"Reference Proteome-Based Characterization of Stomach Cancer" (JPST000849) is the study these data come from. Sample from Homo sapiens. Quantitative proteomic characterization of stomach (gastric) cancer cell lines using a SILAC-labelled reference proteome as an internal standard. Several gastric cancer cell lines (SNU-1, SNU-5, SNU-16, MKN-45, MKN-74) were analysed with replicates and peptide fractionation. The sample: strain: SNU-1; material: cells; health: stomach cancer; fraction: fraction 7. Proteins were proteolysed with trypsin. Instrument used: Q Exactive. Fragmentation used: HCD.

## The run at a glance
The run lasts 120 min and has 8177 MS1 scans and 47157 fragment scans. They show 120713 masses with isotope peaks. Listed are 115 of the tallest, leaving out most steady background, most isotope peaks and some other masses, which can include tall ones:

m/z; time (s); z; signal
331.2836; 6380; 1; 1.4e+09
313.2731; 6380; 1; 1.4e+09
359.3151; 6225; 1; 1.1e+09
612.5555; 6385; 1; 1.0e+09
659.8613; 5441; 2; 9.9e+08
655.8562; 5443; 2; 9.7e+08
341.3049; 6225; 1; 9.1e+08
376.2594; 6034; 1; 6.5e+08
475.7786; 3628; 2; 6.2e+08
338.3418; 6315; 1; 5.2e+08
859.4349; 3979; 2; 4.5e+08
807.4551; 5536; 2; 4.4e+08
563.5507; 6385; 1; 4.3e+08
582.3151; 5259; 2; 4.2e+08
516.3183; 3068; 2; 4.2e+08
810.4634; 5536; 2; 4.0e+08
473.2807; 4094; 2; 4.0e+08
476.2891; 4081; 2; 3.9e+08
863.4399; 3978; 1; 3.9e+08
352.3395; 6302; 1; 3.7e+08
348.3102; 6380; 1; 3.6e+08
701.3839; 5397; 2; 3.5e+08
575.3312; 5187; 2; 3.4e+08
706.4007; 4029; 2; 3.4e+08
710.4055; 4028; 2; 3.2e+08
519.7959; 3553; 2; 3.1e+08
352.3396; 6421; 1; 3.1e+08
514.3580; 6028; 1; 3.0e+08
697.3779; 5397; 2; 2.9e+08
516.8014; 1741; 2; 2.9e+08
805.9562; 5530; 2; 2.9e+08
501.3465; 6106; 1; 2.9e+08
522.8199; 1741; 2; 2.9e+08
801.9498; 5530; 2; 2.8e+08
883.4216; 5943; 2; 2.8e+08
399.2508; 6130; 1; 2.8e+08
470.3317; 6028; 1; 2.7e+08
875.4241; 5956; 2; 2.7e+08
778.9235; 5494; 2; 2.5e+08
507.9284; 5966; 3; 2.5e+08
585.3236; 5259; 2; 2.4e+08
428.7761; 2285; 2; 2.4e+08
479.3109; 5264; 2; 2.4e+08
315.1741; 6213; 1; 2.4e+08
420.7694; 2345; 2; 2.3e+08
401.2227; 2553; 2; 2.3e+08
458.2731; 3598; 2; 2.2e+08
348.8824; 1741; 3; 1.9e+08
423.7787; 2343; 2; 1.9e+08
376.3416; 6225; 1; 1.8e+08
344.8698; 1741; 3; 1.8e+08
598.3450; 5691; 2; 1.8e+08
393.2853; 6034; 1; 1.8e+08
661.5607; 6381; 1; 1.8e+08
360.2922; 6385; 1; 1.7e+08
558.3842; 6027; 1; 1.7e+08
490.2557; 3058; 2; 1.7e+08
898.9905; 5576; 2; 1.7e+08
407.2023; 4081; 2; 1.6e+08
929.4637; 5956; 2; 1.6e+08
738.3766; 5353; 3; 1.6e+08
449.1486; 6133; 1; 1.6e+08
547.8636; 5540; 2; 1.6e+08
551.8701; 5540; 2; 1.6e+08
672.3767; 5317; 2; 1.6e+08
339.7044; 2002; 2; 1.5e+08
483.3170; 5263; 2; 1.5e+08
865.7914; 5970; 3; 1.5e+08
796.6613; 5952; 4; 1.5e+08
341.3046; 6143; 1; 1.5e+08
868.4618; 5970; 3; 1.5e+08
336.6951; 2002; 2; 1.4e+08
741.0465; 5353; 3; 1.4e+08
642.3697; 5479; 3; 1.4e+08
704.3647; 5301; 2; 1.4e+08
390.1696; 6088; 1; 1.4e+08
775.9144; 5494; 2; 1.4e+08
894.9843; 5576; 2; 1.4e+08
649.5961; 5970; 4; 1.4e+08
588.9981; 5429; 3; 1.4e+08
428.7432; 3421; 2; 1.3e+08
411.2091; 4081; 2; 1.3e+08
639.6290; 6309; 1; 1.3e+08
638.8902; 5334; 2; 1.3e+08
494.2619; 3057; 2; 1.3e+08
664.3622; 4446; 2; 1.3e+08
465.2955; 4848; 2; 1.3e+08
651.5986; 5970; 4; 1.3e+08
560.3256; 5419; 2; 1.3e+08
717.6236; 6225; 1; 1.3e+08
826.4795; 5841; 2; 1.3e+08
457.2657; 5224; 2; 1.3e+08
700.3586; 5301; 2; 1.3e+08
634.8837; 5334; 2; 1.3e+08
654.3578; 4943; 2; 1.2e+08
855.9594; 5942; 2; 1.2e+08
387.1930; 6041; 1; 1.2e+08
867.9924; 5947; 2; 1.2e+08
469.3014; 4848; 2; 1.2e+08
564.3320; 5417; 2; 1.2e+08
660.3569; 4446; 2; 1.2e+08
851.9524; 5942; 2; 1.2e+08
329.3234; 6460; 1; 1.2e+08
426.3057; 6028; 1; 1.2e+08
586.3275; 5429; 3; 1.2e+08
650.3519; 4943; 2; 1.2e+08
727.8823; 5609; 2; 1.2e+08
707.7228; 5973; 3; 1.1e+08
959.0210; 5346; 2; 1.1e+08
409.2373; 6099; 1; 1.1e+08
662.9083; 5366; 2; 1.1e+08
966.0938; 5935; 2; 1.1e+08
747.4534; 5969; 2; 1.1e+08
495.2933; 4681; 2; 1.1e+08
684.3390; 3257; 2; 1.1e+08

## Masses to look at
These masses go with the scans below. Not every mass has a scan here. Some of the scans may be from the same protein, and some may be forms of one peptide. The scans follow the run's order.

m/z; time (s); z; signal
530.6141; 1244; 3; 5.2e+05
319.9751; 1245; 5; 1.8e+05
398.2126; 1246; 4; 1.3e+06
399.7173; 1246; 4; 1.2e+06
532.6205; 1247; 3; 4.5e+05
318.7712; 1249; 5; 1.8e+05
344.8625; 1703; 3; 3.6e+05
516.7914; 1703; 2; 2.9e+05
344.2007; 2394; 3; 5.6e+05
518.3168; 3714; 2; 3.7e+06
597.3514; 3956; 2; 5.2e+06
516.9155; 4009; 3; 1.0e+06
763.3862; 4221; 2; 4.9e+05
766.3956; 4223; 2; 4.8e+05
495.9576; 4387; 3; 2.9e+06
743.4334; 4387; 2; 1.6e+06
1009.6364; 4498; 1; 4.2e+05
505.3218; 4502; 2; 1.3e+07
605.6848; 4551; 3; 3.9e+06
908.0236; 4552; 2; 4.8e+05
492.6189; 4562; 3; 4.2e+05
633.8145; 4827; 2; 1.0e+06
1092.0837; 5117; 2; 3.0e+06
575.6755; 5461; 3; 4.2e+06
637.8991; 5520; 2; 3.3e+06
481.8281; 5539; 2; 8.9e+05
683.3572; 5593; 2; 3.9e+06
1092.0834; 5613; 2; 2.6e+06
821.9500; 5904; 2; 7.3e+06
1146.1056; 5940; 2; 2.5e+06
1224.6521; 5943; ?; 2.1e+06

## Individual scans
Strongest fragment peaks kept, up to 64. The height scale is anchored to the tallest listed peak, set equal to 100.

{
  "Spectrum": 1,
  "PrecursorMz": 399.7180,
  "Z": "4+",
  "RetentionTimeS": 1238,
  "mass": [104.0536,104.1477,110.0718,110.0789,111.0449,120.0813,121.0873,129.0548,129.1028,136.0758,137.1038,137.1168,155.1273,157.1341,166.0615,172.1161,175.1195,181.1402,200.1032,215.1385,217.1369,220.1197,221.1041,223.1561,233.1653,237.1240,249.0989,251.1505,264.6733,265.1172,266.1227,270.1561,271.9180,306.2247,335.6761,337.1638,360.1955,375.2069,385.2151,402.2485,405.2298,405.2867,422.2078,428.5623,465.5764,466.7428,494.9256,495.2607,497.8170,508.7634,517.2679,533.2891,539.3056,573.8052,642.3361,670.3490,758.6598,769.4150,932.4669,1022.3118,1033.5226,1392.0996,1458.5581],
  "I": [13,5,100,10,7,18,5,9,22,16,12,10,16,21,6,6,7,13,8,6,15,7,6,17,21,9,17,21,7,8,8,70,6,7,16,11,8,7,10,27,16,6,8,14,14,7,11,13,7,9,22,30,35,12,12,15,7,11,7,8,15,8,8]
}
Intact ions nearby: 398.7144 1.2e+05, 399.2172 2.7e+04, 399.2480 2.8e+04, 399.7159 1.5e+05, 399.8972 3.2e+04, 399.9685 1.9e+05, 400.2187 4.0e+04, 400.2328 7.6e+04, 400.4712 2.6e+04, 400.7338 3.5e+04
Likeliest peptide: LAQHITYVHQHSR(+6) (prob. 99%)
Assigned peaks: 110.0718 = immonium H, 136.0758 = immonium Y, 157.1341 = a2, 181.1402 = y1, 335.6761 = y5++, 337.1638 = int. AQH, 385.2151 = y6++, 405.2298 = y3, 428.5623 = y10+++, 466.7428 = y7++, 494.9256 = y12+++, 495.2607 = y12+++ isotope, 508.7634 = y8-NH3++, 517.2679 = y8++, 533.2891 = y4, 573.8052 = y9++, 642.3361 = y10++, 670.3490 = y5, 769.4150 = y6, 932.4669 = y7, 1033.5226 = y8

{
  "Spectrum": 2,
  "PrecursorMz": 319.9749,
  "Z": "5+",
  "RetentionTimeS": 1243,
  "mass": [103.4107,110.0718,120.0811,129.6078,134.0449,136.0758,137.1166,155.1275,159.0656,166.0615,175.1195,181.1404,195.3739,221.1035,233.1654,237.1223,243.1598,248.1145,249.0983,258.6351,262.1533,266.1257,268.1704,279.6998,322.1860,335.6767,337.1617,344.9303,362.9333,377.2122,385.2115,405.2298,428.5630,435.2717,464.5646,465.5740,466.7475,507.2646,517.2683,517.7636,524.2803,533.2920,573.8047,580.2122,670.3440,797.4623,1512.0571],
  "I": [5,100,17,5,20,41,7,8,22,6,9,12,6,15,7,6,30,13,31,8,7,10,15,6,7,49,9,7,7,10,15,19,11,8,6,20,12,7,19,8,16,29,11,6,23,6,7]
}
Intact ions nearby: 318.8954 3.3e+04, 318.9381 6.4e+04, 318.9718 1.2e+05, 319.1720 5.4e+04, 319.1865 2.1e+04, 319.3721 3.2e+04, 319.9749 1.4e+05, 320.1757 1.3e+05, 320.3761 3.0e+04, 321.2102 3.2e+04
The same neutral mass as scan 1, in a different charge state and at about the same time. The peaks in common include scan 1's y4, y5, y5++, y6++, y7++, y8++, y9++ and y10+++.
Likeliest peptide: LAQHITYVHQHSR(+6) (prob. 99%)
Assigned peaks: 110.0718 = immonium H, 136.0758 = immonium Y, 181.1404 = y1, 258.6351 = y4-NH3++, 266.1257 = int. QH, 268.1704 = y2, 335.6767 = y5++, 337.1617 = int. AQH, 385.2115 = y6++, 405.2298 = y3, 428.5630 = y10+++, 466.7475 = y7++, 517.2683 = y8++, 533.2920 = y4, 573.8047 = y9++, 670.3440 = y5

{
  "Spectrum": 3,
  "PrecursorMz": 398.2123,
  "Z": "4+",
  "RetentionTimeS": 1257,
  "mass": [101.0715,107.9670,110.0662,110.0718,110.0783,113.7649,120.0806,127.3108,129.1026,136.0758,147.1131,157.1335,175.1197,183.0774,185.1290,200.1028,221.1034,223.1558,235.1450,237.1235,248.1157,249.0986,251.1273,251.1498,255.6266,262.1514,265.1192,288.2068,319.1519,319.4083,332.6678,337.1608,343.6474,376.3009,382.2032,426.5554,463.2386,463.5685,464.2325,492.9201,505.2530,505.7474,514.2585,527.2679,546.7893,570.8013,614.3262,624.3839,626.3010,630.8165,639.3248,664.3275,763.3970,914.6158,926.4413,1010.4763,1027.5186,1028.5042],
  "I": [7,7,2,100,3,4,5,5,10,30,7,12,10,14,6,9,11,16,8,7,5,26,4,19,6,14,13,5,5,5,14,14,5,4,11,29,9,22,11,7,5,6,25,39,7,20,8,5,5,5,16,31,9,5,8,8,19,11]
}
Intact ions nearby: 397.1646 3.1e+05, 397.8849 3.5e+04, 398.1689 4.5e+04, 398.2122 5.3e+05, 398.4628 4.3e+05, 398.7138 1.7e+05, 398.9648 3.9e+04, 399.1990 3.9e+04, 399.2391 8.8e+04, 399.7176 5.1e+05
Against scan 2, this peptide measures about 6.02 Da lighter. Shifted by that mass, divided by the ion's charge: scan 2's y1 to 175.1197, y2 to 262.1514, y4 to 527.2679, y5 to 664.3275, y5++ to 332.6678.
Likeliest peptide: LAQHITYVHQHSR (prob. 99%)
Assigned peaks: 101.0715 = immonium Q, 110.0718 = immonium H, 136.0758 = immonium Y, 157.1335 = a2, 175.1197 = y1, 185.1290 = b2, 200.1028 = int. AQ, 223.1558 = int. HI-CO, 237.1235 = int. TY-CO, 251.1498 = int. HI, 255.6266 = y4-NH3++, 262.1514 = y2, 265.1192 = int. TY, 332.6678 = y5++, 337.1608 = int. AQH, 382.2032 = y6++, 426.5554 = y10+++, 492.9201 = y12+++, 505.2530 = y8-H2O++, 505.7474 = y8-NH3++, 514.2585 = y8++, 527.2679 = y4, 570.8013 = y9++, 630.8165 = y10-NH3++, 639.3248 = y10++, 664.3275 = y5, 763.3970 = y6, 1010.4763 = y8-NH3, 1027.5186 = y8

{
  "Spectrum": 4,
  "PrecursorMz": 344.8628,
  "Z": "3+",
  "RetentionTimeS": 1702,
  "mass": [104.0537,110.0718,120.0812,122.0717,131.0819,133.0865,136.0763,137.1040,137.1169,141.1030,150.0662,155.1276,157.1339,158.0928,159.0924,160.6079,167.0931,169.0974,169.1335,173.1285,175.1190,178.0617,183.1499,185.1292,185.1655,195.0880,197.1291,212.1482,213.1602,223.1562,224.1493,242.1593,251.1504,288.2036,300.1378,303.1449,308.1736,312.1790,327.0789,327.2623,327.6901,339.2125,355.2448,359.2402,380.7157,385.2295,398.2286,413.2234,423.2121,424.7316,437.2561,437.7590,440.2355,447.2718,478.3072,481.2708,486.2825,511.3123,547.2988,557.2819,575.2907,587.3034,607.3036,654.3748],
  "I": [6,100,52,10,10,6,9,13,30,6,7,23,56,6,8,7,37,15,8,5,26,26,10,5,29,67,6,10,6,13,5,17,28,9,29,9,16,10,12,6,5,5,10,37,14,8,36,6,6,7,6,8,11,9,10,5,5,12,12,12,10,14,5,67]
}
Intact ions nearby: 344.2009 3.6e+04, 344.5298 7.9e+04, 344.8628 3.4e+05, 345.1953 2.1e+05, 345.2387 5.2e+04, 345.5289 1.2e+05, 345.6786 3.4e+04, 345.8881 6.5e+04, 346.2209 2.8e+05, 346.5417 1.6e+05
Likeliest peptide: ALGHPAMLSK(+8) (prob. 99%)
Assigned peaks: 104.0537 = immonium M, 110.0718 = immonium H, 137.1169 = y1-H2O, 155.1276 = y1, 157.1339 = a2, 185.1292 = b2, 224.1493 = y2-H2O, 242.1593 = y2, 300.1378 = int. PAM, 308.1736 = int. LGH, 327.6901 = y6++, 355.2448 = y3, 413.2234 = int. PAML, 424.7316 = y8++, 481.2708 = y9++, 486.2825 = y4, 547.2988 = b6, 654.3748 = y6

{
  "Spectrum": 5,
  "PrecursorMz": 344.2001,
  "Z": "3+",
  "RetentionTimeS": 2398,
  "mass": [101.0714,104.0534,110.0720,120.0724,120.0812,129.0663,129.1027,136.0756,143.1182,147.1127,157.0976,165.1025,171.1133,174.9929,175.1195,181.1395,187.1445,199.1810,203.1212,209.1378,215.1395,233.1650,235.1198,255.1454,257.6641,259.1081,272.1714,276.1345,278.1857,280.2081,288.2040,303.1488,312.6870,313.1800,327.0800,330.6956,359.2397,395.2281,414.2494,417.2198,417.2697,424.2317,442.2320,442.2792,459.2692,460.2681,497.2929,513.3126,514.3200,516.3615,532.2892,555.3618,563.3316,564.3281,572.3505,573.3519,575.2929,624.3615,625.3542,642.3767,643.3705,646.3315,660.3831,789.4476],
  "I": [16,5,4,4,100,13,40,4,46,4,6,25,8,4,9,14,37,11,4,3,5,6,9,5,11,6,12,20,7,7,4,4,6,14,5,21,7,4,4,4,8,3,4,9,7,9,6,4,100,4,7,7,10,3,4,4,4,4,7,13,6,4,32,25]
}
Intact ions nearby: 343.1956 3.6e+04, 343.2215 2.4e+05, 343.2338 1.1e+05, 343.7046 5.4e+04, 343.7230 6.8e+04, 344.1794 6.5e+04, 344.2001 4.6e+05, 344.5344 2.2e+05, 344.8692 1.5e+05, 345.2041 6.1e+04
Likeliest peptide: AGIFQPHVR(+6) (prob. 99%)
Assigned peaks: 101.0714 = a2, 110.0720 = immonium H, 120.0812 = immonium F, 129.0663 = b2, 143.1182 = int. GI-CO, 171.1133 = int. GI, 181.1395 = y1, 209.1378 = y3++, 235.1198 = int. PH, 257.6641 = y4++, 276.1345 = int. FQ, 280.2081 = y2, 313.1800 = y5-NH3++, 395.2281 = y6++, 417.2198 = b8-NH3++, 417.2697 = y3, 497.2929 = y4-NH3, 514.3200 = y4, 625.3542 = y5-NH3, 642.3767 = y5, 789.4476 = y6

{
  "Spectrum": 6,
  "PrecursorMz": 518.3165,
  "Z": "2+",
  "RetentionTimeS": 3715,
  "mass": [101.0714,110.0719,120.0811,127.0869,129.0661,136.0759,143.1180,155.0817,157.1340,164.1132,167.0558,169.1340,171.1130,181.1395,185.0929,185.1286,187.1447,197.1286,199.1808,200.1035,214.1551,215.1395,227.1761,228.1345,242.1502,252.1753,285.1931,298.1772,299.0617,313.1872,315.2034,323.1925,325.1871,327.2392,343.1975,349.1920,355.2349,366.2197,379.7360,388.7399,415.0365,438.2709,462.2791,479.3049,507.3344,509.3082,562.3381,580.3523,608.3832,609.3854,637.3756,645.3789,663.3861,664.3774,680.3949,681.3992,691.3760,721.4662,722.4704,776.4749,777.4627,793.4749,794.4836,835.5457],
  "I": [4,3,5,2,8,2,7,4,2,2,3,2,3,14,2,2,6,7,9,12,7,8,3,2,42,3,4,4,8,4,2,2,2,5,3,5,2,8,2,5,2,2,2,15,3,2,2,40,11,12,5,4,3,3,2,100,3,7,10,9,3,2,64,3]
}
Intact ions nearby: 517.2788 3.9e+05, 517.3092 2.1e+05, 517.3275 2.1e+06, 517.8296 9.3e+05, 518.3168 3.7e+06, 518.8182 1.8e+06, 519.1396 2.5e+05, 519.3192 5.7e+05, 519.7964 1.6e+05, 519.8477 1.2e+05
Likeliest peptide: AGILTTLNAR(+6) (prob. 99%)
Assigned peaks: 101.0714 = a2, 129.0661 = b2, 143.1180 = int. GI-CO, 164.1132 = y1-NH3, 171.1130 = int. GI, 181.1395 = y1, 187.1447 = int. LT-CO, 197.1286 = int. LT-H2O, 199.1808 = int. IL-CO, 214.1551 = a3, 215.1395 = int. LT, 227.1761 = int. IL, 228.1345 = int. LN, 242.1502 = b3, 252.1753 = y2, 327.2392 = a4, 349.1920 = y3-NH3, 355.2349 = b4, 366.2197 = y3, 388.7399 = y7-H2O++, 438.2709 = b5-H2O, 462.2791 = y4-NH3, 479.3049 = y4, 509.3082 = p-H2O++, 562.3381 = y5-H2O, 580.3523 = y5, 663.3861 = y6-H2O, 664.3774 = y6-NH3, 681.3992 = y6, 776.4749 = y7-H2O, 777.4627 = y7-NH3, 794.4836 = y7

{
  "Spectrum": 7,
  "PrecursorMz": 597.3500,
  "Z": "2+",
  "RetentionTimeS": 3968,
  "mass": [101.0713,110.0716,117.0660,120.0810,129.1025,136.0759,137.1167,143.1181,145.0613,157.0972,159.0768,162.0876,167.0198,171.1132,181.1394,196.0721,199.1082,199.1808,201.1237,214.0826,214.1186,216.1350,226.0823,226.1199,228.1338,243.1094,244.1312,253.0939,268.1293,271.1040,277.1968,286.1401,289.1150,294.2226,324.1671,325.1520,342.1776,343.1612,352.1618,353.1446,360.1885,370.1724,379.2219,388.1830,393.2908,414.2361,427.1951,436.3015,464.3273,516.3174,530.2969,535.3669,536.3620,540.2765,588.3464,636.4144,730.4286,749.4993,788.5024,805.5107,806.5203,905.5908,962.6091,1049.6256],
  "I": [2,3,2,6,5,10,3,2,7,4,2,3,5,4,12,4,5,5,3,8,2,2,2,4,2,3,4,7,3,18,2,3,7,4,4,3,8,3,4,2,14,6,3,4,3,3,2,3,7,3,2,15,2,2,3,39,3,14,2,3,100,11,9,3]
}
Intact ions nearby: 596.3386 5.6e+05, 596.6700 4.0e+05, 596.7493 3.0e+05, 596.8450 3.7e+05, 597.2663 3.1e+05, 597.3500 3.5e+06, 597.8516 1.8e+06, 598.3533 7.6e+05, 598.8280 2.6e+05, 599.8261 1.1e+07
Likeliest peptide: GSSGVGLTAAVLR(+6) (prob. 99%)
Assigned peaks: 117.0660 = a2, 129.1025 = int. GV-CO, 143.1181 = int. GL-CO, 145.0613 = b2, 157.0972 = int. GV, 171.1132 = int. GL, 181.1394 = y1, 214.0826 = b3-H2O, 214.1186 = int. GVG, 226.1199 = int. SGV-H2O, 244.1312 = int. SGV, 271.1040 = b4-H2O, 277.1968 = y2-NH3, 289.1150 = b4, 294.2226 = y2, 360.1885 = a5, 370.1724 = b5-H2O, 388.1830 = b5, 393.2908 = y3, 427.1951 = b6-H2O, 464.3273 = y4, 516.3174 = y11-H2O++, 535.3669 = y5, 540.2765 = b7-H2O, 588.3464 = p-H2O++, 636.4144 = y6, 749.4993 = y7, 788.5024 = y8-H2O, 806.5203 = y8, 905.5908 = y9, 962.6091 = y10

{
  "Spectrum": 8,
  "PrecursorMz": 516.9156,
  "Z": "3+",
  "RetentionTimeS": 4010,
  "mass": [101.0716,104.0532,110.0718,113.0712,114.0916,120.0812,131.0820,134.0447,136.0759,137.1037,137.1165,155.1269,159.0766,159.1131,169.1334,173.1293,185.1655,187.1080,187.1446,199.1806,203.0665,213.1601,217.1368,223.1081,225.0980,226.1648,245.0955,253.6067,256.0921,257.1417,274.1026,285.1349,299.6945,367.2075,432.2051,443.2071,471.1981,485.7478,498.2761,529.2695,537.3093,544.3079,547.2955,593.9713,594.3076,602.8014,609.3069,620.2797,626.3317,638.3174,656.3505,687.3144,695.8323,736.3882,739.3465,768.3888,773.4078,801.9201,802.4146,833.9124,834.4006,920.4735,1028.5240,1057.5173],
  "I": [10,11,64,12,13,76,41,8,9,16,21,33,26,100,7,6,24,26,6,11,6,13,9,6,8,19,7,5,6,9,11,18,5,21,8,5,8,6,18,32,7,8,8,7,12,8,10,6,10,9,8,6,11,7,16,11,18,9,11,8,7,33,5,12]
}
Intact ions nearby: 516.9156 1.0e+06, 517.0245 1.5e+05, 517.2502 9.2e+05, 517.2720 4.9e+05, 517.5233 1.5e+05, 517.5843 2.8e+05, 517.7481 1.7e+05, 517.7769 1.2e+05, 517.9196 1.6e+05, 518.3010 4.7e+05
Likeliest peptide: ASDAFHFFQSGQAK(+8) (prob. 99%)
Assigned peaks: 101.0716 = immonium Q, 110.0718 = immonium H, 120.0812 = immonium F, 131.0820 = a2, 137.1165 = y1-H2O, 155.1269 = y1, 159.0766 = b2, 203.0665 = int. SD, 226.1648 = y2, 256.0921 = b3-H2O, 257.1417 = int. FH-CO, 274.1026 = b3, 285.1349 = int. FH, 432.2051 = int. FHF, 471.1981 = int. DAFH, 498.2761 = y5, 529.2695 = y9++, 602.8014 = y10++, 609.3069 = y6-NH3, 626.3317 = y6, 638.3174 = y11++, 687.3144 = y12-NH3++, 695.8323 = y12++, 739.3465 = y13++, 773.4078 = y7, 920.4735 = y8, 1057.5173 = y9

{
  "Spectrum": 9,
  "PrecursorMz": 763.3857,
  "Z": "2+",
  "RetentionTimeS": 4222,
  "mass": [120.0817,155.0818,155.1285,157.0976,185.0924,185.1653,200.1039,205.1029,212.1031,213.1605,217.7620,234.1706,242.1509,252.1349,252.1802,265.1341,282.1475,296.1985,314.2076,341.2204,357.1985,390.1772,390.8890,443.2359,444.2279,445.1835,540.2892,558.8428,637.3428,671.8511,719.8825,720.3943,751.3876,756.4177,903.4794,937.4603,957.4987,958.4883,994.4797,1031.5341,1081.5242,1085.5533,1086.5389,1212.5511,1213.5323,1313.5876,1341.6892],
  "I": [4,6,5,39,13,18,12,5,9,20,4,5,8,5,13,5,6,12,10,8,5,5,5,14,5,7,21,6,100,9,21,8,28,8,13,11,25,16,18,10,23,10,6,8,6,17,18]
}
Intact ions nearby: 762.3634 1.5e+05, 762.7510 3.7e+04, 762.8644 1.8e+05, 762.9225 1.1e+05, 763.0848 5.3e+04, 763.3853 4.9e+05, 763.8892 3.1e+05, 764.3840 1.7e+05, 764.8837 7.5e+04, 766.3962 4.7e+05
Likeliest peptide: VLTMSGWNPPPGNR (prob. 99%)
Assigned peaks: 155.0818 = int. PG, 185.1653 = a2, 212.1031 = int. NP, 213.1605 = b2, 252.1349 = int. PPG, 296.1985 = b3-H2O, 314.2076 = b3, 443.2359 = y4, 445.1835 = int. SGWN, 540.2892 = y5, 637.3428 = y6, 751.3876 = y7, 937.4603 = y8, 994.4797 = y9, 1081.5242 = y10, 1212.5511 = y11, 1313.5876 = y12

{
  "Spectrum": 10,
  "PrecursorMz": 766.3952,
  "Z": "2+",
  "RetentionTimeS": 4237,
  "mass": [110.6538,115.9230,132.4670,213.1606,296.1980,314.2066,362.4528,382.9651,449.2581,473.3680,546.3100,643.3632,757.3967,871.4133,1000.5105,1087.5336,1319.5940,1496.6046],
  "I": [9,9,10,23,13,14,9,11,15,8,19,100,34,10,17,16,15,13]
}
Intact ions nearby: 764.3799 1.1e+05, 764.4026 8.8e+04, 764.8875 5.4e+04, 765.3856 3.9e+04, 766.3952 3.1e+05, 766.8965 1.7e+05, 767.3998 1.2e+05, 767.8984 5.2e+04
Relative to scan 9, this peptide measures about 6.02 Da heavier. Shared peaks include scan 9's b2 and b3. Shifted by that mass: scan 9's y4 to 449.2581, y5 to 546.3100, y6 to 643.3632, y7 to 757.3967, y9 to 1000.5105.
Likeliest peptide: VLTMSGWNPPPGNR(+6) (prob. 99%)
Assigned peaks: 213.1606 = b2, 296.1980 = b3-H2O, 314.2066 = b3, 449.2581 = y4, 546.3100 = y5, 643.3632 = y6, 757.3967 = y7, 871.4133 = b8-H2O, 1000.5105 = y9, 1087.5336 = y10

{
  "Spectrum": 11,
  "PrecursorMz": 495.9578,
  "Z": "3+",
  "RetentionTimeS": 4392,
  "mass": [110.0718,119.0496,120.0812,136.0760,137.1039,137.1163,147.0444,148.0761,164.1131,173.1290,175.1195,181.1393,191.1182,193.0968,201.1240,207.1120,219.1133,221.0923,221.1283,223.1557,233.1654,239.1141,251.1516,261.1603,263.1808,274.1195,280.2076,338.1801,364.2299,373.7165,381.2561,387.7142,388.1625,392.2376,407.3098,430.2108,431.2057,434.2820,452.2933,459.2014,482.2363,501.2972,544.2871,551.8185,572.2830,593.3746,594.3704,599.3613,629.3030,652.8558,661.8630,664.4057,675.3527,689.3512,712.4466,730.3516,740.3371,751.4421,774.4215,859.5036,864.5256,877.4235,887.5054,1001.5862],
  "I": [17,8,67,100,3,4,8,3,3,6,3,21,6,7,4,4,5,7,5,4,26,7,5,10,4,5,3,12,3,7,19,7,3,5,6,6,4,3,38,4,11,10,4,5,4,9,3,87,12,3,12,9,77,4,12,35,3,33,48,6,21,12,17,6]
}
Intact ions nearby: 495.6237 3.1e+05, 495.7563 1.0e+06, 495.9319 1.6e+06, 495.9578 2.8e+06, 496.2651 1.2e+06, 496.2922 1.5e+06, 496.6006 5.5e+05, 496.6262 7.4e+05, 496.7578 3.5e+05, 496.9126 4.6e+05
Likeliest peptide: TQR(+6)PADVIFATVR(+6) (prob. 99%)
Assigned peaks: 120.0812 = immonium F, 164.1131 = y1-NH3, 173.1290 = int. TV-CO, 181.1393 = y1, 191.1182 = int. FA-CO, 201.1240 = int. TV, 219.1133 = int. FA, 233.1654 = int. IF-CO, 261.1603 = int. IF, 263.1808 = y2-NH3, 280.2076 = y2, 338.1801 = b6++, 364.2299 = y3-NH3, 381.2561 = y3, 387.7142 = b7++, 392.2376 = b3, 434.2820 = y4-H2O, 452.2933 = y4, 599.3613 = y5, 675.3527 = b6, 712.4466 = y6, 774.4215 = b7, 887.5054 = b8

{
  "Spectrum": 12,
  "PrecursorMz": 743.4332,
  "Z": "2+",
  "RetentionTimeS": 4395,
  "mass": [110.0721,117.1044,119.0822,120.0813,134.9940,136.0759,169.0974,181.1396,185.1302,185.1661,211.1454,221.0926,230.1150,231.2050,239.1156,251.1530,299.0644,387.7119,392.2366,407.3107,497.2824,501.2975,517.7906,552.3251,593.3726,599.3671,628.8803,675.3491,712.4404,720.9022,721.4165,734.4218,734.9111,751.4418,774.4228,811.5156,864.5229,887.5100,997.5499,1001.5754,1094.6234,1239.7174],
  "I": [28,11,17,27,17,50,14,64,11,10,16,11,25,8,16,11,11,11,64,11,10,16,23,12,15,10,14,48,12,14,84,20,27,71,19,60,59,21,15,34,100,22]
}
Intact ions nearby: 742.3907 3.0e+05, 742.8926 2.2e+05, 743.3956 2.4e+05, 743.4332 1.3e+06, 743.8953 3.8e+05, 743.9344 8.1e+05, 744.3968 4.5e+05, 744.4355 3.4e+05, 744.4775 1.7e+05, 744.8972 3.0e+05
The same neutral mass as scan 11, at another charge and at about the same time. Shared peaks include scan 11's b3, b6, b7, b7++, b8, y1, y5 and y6.
Likeliest peptide: TQR(+6)PADVIFATVR(+6) (prob. 99%)
Assigned peaks: 120.0813 = immonium F, 169.0974 = int. PA, 181.1396 = y1, 230.1150 = b2, 387.7119 = b7++, 392.2366 = b3, 517.7906 = b9++, 599.3671 = y5, 628.8803 = y11++, 675.3491 = b6, 712.4404 = y6, 734.4218 = p-H2O++, 734.9111 = p-NH3++, 774.4228 = b7, 811.5156 = y7, 887.5100 = b8, 1094.6234 = y10, 1239.7174 = y11-NH3

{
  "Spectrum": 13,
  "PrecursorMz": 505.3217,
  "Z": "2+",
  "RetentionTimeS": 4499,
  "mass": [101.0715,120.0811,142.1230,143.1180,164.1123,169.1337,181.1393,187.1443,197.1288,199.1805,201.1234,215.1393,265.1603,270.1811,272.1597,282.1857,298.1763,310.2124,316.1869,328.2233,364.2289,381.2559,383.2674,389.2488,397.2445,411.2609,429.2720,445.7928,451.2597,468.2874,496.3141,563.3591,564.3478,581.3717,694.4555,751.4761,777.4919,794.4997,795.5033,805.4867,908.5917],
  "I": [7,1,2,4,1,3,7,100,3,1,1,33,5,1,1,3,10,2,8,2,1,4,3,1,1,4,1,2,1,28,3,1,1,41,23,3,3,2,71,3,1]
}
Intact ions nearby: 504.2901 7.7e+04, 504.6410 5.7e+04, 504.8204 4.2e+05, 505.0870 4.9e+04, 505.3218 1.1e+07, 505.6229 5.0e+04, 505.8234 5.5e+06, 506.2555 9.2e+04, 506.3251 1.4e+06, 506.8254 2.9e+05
Likeliest peptide: TLTLLSVTR(+6) (prob. 99%)
Assigned peaks: 164.1123 = y1-NH3, 181.1393 = y1, 187.1443 = a2, 197.1288 = b2-H2O, 201.1234 = int. LS, 215.1393 = b2, 265.1603 = y2-NH3, 282.1857 = y2, 298.1763 = b3-H2O, 310.2124 = int. LTL-H2O, 316.1869 = b3, 328.2233 = int. LTL, 364.2289 = y3-NH3, 381.2559 = y3, 389.2488 = y7-H2O++, 411.2609 = b4-H2O, 429.2720 = b4, 445.7928 = y8-H2O++, 451.2597 = y4-NH3, 468.2874 = y4, 496.3141 = p-H2O++, 563.3591 = y5-H2O, 564.3478 = y5-NH3, 581.3717 = y5, 694.4555 = y6, 777.4919 = y7-H2O, 795.5033 = y7, 908.5917 = y8

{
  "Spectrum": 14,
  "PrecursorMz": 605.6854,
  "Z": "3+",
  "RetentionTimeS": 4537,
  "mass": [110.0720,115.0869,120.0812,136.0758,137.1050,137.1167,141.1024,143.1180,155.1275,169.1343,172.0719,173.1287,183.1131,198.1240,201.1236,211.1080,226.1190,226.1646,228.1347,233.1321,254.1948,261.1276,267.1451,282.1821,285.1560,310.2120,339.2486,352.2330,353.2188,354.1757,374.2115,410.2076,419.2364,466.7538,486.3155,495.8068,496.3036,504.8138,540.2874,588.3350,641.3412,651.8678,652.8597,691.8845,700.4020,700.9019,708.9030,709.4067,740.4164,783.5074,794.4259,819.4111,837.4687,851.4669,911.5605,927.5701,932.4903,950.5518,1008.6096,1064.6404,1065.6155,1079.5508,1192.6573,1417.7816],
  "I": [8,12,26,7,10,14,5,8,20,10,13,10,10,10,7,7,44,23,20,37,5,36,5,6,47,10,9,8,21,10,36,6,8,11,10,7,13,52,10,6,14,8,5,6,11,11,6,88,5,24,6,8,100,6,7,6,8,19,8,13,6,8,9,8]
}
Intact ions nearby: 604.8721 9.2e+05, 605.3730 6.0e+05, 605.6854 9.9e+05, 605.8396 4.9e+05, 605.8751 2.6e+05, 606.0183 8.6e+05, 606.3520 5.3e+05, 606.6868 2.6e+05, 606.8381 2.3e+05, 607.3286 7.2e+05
Likeliest peptide: INGIPQQHTQVLFIAK(+8) (prob. 99%)
Assigned peaks: 110.0720 = immonium H, 120.0812 = immonium F, 137.1167 = y1-H2O, 155.1275 = y1, 211.1080 = b2-NH3, 226.1646 = y2, 228.1347 = b2, 267.1451 = b3-H2O, 285.1560 = b3, 339.2486 = y3, 354.1757 = int. PQQ, 486.3155 = y4, 588.3350 = y10-NH3++, 651.8678 = y11-H2O++, 700.4020 = y12-H2O++, 700.9019 = y12-NH3++, 709.4067 = y12++, 927.5701 = y8, 1064.6404 = y9

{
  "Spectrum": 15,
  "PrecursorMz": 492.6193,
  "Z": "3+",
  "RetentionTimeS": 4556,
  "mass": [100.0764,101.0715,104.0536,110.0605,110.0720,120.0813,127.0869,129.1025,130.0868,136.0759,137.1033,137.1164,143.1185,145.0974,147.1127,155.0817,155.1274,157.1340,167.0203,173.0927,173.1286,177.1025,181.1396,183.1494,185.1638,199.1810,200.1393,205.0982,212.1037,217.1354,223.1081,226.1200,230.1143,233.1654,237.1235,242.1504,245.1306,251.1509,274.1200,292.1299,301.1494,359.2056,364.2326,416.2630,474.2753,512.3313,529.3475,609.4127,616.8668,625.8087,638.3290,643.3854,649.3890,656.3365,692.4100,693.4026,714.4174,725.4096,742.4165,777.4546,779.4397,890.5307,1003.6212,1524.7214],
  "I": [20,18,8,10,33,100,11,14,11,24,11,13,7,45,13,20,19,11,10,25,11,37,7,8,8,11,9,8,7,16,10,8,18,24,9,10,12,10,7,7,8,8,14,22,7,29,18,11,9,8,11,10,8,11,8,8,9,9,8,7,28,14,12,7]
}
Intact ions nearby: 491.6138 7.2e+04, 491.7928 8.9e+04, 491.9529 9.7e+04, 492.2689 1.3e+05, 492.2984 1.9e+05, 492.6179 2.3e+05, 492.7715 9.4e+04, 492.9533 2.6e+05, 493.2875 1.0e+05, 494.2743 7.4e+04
Likeliest peptide: ATATQLLQHPFIK(+8) (prob. 99%)
Assigned peaks: 101.0715 = immonium Q, 110.0720 = immonium H, 120.0813 = immonium F, 137.1164 = y1-H2O, 145.0974 = a2, 155.0817 = b2-H2O, 155.1274 = y1, 173.0927 = b2, 226.1200 = b3-H2O, 301.1494 = int. ATQ, 512.3313 = y4, 616.8668 = y10++, 643.3854 = y11-H2O++, 649.3890 = y5, 777.4546 = y6, 890.5307 = y7, 1003.6212 = y8

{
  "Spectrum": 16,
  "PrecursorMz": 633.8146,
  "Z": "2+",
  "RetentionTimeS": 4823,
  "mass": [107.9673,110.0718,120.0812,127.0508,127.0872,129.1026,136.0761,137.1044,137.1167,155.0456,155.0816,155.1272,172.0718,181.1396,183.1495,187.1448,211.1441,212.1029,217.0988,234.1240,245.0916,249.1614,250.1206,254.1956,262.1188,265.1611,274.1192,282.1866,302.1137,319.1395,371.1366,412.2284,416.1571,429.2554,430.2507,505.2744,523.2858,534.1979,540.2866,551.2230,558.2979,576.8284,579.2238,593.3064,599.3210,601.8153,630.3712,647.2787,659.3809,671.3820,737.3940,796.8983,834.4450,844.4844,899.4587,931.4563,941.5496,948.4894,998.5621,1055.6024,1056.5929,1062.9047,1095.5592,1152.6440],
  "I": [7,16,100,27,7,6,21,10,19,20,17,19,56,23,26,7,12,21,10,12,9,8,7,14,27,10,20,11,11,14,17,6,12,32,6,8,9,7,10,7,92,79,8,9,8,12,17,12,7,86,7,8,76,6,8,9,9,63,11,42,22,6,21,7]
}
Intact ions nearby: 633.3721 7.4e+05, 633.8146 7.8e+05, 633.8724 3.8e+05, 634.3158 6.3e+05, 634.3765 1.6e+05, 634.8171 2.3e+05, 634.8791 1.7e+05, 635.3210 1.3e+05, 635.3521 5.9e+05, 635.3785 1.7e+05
Likeliest peptide: GNFNYIEFTR(+6) (prob. 99%)
Assigned peaks: 120.0812 = immonium F, 136.0761 = immonium Y, 155.0456 = b2-NH3, 172.0718 = b2, 181.1396 = y1, 234.1240 = int. NF-CO, 262.1188 = int. NF, 265.1611 = y2-NH3, 282.1866 = y2, 302.1137 = b3-NH3, 319.1395 = b3, 412.2284 = y3-NH3, 416.1571 = b4-NH3, 429.2554 = y3, 540.2866 = y4-H2O, 558.2979 = y4, 579.2238 = b5-NH3, 671.3820 = y5, 834.4450 = y6, 931.4563 = y7-NH3, 948.4894 = y7, 1095.5592 = y8

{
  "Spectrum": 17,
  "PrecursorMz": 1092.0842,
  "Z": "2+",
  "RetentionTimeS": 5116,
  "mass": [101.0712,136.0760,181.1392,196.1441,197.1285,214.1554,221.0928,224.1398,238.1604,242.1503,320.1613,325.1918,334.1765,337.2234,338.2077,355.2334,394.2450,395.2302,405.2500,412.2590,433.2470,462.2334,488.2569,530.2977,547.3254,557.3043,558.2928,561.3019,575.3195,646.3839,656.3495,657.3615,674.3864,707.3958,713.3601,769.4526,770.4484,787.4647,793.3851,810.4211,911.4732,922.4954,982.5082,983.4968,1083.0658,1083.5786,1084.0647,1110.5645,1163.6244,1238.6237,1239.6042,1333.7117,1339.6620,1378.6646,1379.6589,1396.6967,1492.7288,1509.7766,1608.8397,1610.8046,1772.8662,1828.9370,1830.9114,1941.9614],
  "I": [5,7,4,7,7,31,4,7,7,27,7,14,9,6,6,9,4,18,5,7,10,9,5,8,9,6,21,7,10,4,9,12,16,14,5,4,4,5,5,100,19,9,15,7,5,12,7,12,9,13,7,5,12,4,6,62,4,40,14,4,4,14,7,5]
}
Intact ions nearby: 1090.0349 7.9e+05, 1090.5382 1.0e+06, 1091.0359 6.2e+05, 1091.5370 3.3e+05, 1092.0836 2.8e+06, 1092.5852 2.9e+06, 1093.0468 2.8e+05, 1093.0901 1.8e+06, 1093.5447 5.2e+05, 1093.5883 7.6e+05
Likeliest peptide: QIIGYVIGTQQATPGPAYSGR(+6) (prob. 99%)
Assigned peaks: 101.0712 = a1, 136.0760 = immonium Y, 181.1392 = y1, 214.1554 = a2, 221.0928 = int. GY, 224.1398 = b2-H2O, 238.1604 = y2, 242.1503 = b2, 320.1613 = int. GYV, 325.1918 = y3, 334.1765 = int. IGY, 337.2234 = b3-H2O, 338.2077 = b3-NH3, 355.2334 = b3, 394.2450 = b4-H2O, 395.2302 = b4-NH3, 412.2590 = b4, 433.2470 = int. IGYV, 488.2569 = y4, 547.3254 = a5, 557.3043 = b5-H2O, 558.2928 = b5-NH3, 575.3195 = b5, 656.3495 = y6, 657.3615 = b6-NH3, 674.3864 = b6, 713.3601 = y7, 769.4526 = b7-H2O, 770.4484 = b7-NH3, 787.4647 = b7, 793.3851 = y8-NH3, 810.4211 = y8, 911.4732 = y9, 982.5082 = y10, 1083.0658 = p-H2O++, 1083.5786 = p-NH3++, 1110.5645 = y11, 1238.6237 = y12, 1339.6620 = y13, 1378.6646 = y14-H2O, 1379.6589 = y14-NH3, 1396.6967 = y14, 1492.7288 = y15-NH3, 1509.7766 = y15, 1608.8397 = y16, 1828.9370 = y18

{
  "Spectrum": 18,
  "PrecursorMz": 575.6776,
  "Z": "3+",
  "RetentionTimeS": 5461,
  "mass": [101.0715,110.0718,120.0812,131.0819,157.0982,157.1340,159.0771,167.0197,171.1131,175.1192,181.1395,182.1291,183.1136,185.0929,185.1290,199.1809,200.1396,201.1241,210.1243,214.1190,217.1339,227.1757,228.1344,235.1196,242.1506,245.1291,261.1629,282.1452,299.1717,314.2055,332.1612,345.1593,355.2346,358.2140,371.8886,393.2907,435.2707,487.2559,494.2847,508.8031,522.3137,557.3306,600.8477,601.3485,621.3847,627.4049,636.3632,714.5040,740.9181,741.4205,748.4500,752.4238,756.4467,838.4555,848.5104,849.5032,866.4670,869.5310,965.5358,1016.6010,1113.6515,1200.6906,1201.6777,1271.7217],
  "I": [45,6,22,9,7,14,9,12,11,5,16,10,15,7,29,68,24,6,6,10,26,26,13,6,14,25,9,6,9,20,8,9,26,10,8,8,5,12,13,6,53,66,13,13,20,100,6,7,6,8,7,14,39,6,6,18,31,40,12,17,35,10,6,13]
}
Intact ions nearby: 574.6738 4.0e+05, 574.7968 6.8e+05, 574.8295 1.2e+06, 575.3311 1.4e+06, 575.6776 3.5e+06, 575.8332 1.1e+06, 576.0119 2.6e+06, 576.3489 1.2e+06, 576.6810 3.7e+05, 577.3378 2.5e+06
Likeliest peptide: LLQVASPFLEPHLVR(+6) (prob. 99%)
Assigned peaks: 101.0715 = immonium Q, 110.0718 = immonium H, 120.0812 = immonium F, 131.0819 = int. AS-CO, 157.0982 = int. SP-CO, 159.0771 = int. AS, 171.1131 = int. VA, 181.1395 = y1, 185.0929 = int. SP, 199.1809 = a2, 200.1396 = int. QV-CO, 217.1339 = int. PF-CO, 227.1757 = b2, 228.1344 = int. QV, 235.1196 = int. PH, 242.1506 = int. LQ, 245.1291 = int. PF, 299.1717 = int. QVA, 314.2055 = y5++, 332.1612 = int. SPF, 355.2346 = b3, 358.2140 = int. PFL, 393.2907 = y3, 435.2707 = y7++, 487.2559 = int. PFLE, 508.8031 = y8++, 557.3306 = y9++, 600.8477 = y10++, 601.3485 = y10++ isotope, 627.4049 = y5, 636.3632 = y11++, 740.9181 = y13-H2O++, 741.4205 = y13-NH3++, 756.4467 = y6, 869.5310 = y7, 1016.6010 = y8, 1113.6515 = y9, 1200.6906 = y10, 1271.7217 = y11

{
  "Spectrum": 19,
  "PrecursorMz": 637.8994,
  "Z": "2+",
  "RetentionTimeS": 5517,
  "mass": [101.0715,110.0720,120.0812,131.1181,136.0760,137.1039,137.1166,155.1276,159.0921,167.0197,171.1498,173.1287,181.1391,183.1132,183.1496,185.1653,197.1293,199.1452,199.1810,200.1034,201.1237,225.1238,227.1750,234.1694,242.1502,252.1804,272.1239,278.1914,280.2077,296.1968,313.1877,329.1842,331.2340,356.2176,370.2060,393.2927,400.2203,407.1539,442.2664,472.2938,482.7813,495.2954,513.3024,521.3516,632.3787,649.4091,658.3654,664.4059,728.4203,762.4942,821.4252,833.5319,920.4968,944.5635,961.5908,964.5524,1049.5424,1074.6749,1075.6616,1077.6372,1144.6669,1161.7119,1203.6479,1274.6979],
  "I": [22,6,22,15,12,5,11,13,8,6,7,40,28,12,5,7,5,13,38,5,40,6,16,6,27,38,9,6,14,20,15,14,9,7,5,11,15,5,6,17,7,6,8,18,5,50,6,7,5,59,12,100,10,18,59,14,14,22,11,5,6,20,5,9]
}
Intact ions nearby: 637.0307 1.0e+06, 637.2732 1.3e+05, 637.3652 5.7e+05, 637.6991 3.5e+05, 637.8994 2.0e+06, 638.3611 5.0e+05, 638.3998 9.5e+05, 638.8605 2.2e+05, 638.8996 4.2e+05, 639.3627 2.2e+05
Likeliest peptide: ISLQAIQQLVR(+6) (prob. 99%)
Assigned peaks: 101.0715 = immonium Q, 173.1287 = a2, 181.1391 = y1, 183.1132 = b2-H2O, 200.1034 = int. QA, 201.1237 = b2, 242.1502 = int. LQ, 280.2077 = y2, 296.1968 = b3-H2O, 313.1877 = int. LQA, 329.1842 = int. SLQ, 370.2060 = int. IQQ, 393.2927 = y3, 400.2203 = int. SLQA, 442.2664 = b4, 495.2954 = b5-H2O, 513.3024 = b5, 521.3516 = y4, 632.3787 = y5-NH3, 649.4091 = y5, 762.4942 = y6, 833.5319 = y7, 944.5635 = y8-NH3, 961.5908 = y8, 1074.6749 = y9, 1077.6372 = b10-NH3, 1161.7119 = y10

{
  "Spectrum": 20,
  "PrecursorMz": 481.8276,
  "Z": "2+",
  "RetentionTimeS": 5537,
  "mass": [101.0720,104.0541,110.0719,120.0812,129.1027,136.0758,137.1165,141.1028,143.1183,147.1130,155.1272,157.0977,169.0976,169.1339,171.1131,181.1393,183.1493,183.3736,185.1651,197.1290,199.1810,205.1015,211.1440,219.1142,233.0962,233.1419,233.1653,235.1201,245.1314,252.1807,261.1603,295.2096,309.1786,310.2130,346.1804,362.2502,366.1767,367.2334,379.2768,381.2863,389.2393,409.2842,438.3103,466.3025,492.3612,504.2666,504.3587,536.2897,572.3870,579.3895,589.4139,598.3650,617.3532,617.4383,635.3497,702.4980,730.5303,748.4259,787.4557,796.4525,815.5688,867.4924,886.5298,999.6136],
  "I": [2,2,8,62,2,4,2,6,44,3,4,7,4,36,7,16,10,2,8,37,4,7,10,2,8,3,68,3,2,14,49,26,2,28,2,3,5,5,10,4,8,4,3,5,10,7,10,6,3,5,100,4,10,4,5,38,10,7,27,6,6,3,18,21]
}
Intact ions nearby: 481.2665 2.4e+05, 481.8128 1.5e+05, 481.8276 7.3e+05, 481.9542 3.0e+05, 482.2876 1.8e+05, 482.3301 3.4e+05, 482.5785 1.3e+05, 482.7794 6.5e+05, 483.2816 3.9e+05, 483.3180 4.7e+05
Likeliest peptide: FLLPIVVR(+6) (prob. 99%)
Assigned peaks: 120.0812 = immonium F, 181.1393 = y1, 183.1493 = int. LP-CO, 211.1440 = int. LP, 233.1653 = a2, 261.1603 = b2, 295.2096 = y5++, 310.2130 = int. PIV, 362.2502 = y3-NH3, 379.2768 = y3, 409.2842 = int. PIVV, 492.3612 = y4, 572.3870 = y5-NH3, 589.4139 = y5, 702.4980 = y6

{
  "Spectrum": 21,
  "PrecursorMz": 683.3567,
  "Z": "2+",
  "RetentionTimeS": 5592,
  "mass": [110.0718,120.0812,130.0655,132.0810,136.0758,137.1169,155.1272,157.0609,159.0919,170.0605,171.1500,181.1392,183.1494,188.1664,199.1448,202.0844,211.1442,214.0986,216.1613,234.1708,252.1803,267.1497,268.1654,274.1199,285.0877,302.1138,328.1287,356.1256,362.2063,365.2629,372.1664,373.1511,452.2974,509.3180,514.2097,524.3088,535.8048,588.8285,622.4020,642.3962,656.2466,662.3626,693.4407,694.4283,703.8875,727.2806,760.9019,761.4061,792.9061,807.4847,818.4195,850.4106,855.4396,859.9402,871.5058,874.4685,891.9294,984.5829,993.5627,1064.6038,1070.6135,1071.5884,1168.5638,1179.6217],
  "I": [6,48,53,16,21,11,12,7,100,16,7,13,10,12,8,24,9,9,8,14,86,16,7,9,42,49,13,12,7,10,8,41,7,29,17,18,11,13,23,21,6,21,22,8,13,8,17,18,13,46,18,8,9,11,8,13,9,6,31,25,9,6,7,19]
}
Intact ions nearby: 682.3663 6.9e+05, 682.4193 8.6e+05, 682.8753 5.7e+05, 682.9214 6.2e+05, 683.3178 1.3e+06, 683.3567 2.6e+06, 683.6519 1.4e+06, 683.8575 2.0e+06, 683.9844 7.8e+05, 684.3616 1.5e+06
Likeliest peptide: WDAWNALGSLPK(+8) (prob. 99%)
Assigned peaks: 137.1169 = y1-H2O, 155.1272 = y1, 159.0919 = immonium W, 183.1494 = int. LP-CO, 211.1442 = int. LP, 234.1708 = y2-H2O, 252.1803 = y2, 274.1199 = a2, 302.1138 = b2, 365.2629 = y3, 372.1664 = int. AWN, 373.1511 = b3, 452.2974 = y4, 509.3180 = y5, 622.4020 = y6, 656.2466 = b5-NH3, 693.4407 = y7, 727.2806 = b6-NH3, 807.4847 = y8, 993.5627 = y9, 1064.6038 = y10, 1179.6217 = y11

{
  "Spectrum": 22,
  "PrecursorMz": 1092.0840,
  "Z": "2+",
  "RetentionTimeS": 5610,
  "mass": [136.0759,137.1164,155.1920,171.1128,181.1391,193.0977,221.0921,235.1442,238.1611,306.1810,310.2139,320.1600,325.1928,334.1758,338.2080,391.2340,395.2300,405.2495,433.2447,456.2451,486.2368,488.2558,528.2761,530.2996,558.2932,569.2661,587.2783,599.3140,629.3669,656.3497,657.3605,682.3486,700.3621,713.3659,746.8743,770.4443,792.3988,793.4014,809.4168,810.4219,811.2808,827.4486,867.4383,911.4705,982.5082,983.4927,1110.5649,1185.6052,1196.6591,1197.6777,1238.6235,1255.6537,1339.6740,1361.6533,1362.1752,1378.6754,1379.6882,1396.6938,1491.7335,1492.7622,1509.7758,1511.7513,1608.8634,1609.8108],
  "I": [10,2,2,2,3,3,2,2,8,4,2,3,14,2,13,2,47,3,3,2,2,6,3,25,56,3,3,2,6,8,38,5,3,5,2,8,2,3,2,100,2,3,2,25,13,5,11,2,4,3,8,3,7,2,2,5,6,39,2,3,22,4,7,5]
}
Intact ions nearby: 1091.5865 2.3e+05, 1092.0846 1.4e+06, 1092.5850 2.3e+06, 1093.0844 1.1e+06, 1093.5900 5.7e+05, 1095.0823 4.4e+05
The same precursor as scan 17, but 8 min later. The peaks in common include scan 17's y8, y9, y10, y11, y12, y13, y14 and y15.
Likeliest peptide: QIIGYVIGTQQATPGPAYSGR(+6) (prob. 99%)
Assigned peaks: 136.0759 = immonium Y, 171.1128 = int. IG, 181.1391 = y1, 193.0977 = int. GY-CO, 221.0921 = int. GY, 238.1611 = y2, 320.1600 = int. GYV, 325.1928 = y3, 334.1758 = int. IGY, 338.2080 = b3-NH3, 395.2300 = b4-NH3, 433.2447 = int. IGYV, 486.2368 = int. PGPAY, 488.2558 = y4, 558.2932 = b5-NH3, 656.3497 = y6, 657.3605 = b6-NH3, 713.3659 = y7, 746.8743 = y15-NH3++, 770.4443 = b7-NH3, 793.4014 = y8-NH3, 810.4219 = y8, 911.4705 = y9, 982.5082 = y10, 1110.5649 = y11, 1238.6235 = y12, 1339.6740 = y13, 1378.6754 = y14-H2O, 1379.6882 = y14-H2O isotope, 1396.6938 = y14, 1492.7622 = y15-NH3, 1509.7758 = y15

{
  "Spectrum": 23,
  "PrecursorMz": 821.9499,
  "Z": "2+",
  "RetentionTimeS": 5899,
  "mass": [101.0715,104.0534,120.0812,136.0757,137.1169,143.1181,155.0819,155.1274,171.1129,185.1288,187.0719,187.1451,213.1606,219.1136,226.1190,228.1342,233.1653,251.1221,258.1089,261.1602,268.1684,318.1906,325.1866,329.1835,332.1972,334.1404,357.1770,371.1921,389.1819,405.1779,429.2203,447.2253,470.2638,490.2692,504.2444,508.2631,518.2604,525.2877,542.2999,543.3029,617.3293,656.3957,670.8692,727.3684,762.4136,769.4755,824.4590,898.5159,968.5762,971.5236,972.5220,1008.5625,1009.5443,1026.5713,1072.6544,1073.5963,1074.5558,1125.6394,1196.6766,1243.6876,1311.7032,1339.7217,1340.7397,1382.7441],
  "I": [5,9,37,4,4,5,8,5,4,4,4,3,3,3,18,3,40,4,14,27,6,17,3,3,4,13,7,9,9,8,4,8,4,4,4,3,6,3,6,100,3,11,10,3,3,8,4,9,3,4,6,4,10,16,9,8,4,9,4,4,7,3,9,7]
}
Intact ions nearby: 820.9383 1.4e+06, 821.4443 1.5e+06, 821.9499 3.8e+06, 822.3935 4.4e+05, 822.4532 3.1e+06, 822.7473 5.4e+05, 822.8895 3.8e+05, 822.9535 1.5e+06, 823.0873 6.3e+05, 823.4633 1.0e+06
Likeliest peptide: LFADAVQELLPQYK(+8) (prob. 99%)
Assigned peaks: 101.0715 = immonium Q, 120.0812 = immonium F, 136.0757 = immonium Y, 137.1169 = y1-H2O, 143.1181 = int. AV-CO, 155.1274 = y1, 171.1129 = int. AV, 187.0719 = int. AD, 219.1136 = int. FA, 226.1190 = int. PQ, 228.1342 = int. VQ, 233.1653 = a2, 258.1089 = int. QE, 261.1602 = b2, 318.1906 = y2, 332.1972 = b3, 334.1404 = int. FAD, 357.1770 = int. VQE, 371.1921 = int. QEL, 389.1819 = int. PQY, 405.1779 = int. FADA, 447.2253 = b4, 470.2638 = int. VQEL, 490.2692 = a5, 518.2604 = b5, 525.2877 = y4-H2O, 543.3029 = y4, 617.3293 = b6, 769.4755 = y6, 898.5159 = y7, 1008.5625 = y8-H2O, 1009.5443 = y8-NH3, 1026.5713 = y8, 1125.6394 = y9, 1196.6766 = y10, 1311.7032 = y11, 1382.7441 = y12

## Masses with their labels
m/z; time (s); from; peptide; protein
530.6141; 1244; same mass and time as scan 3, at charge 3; LAQHITYVHQHSR; MCM7
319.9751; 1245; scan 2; LAQHITYVHQHSR(+6); MCM7
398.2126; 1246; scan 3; LAQHITYVHQHSR; MCM7
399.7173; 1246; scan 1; LAQHITYVHQHSR(+6); MCM7
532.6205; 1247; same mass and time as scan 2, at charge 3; LAQHITYVHQHSR(+6); MCM7
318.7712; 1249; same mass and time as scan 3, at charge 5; LAQHITYVHQHSR; MCM7
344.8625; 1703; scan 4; ALGHPAMLSK(+8); USP9X
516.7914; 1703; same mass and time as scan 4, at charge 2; ALGHPAMLSK(+8); USP9X
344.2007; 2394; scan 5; AGIFQPHVR(+6); NUP155
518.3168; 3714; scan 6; AGILTTLNAR(+6); MCM7
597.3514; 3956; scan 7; GSSGVGLTAAVLR(+6); MCM7
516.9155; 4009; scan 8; ASDAFHFFQSGQAK(+8); CLUH
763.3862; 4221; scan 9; VLTMSGWNPPPGNR; CLUH
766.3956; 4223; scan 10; VLTMSGWNPPPGNR(+6); CLUH
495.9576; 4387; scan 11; TQR(+6)PADVIFATVR(+6); MCM7
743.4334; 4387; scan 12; TQR(+6)PADVIFATVR(+6); MCM7
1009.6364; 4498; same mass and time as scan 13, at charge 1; TLTLLSVTR(+6); CEACAM5 (or a close relative)
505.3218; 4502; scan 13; TLTLLSVTR(+6); CEACAM5 (or a close relative)
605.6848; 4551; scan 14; INGIPQQHTQVLFIAK(+8); CEACAM5
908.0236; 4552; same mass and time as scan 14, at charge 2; INGIPQQHTQVLFIAK(+8); CEACAM5
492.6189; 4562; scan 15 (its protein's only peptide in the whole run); ATATQLLQHPFIK(+8); STK3 (rests on one peptide)
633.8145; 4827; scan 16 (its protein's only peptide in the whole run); GNFNYIEFTR(+6); MYL12A (or a close relative) (rests on one peptide)
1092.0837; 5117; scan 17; QIIGYVIGTQQATPGPAYSGR(+6); CEACAM5
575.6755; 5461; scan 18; LLQVASPFLEPHLVR(+6); NUP155
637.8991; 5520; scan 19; ISLQAIQQLVR(+6); NUP155
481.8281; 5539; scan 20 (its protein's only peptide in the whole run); FLLPIVVR(+6); PPP4R1 (rests on one peptide)
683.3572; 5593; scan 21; WDAWNALGSLPK(+8); ECI2
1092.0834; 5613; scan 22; QIIGYVIGTQQATPGPAYSGR(+6); CEACAM5
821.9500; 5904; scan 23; LFADAVQELLPQYK(+8); MCM7
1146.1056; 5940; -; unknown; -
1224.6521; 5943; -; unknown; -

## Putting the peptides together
- Scans 1, 2, 3, 6, 7, 11, 12 and 23: 5 peptides of DNA replication licensing factor MCM7 (MCM7, P33993). These scans cover residues 76-89, 408-420, 472-481, 533-545 and 654-666 of its 719 residues.
- Scans 5, 18 and 19: 3 peptides of Nuclear pore complex protein Nup155 (NUP155, O75694). These scans cover residues 154-162, 776-786 and 1052-1066 of its 1391 residues.
- Scans 8, 9 and 10: 2 peptides of Clustered mitochondria protein homolog (CLUH, O75153). These scans cover residues 217-230 and 975-988 of its 1309 residues.
- Scans 13, 14, 17 and 22: 3 peptides of Cell adhesion molecule CEACAM5 (CEACAM5, P06731). These scans cover residues 78-98, 377-385 and 629-644 of its 702 residues. 1 of the peptides could also come from a close relative.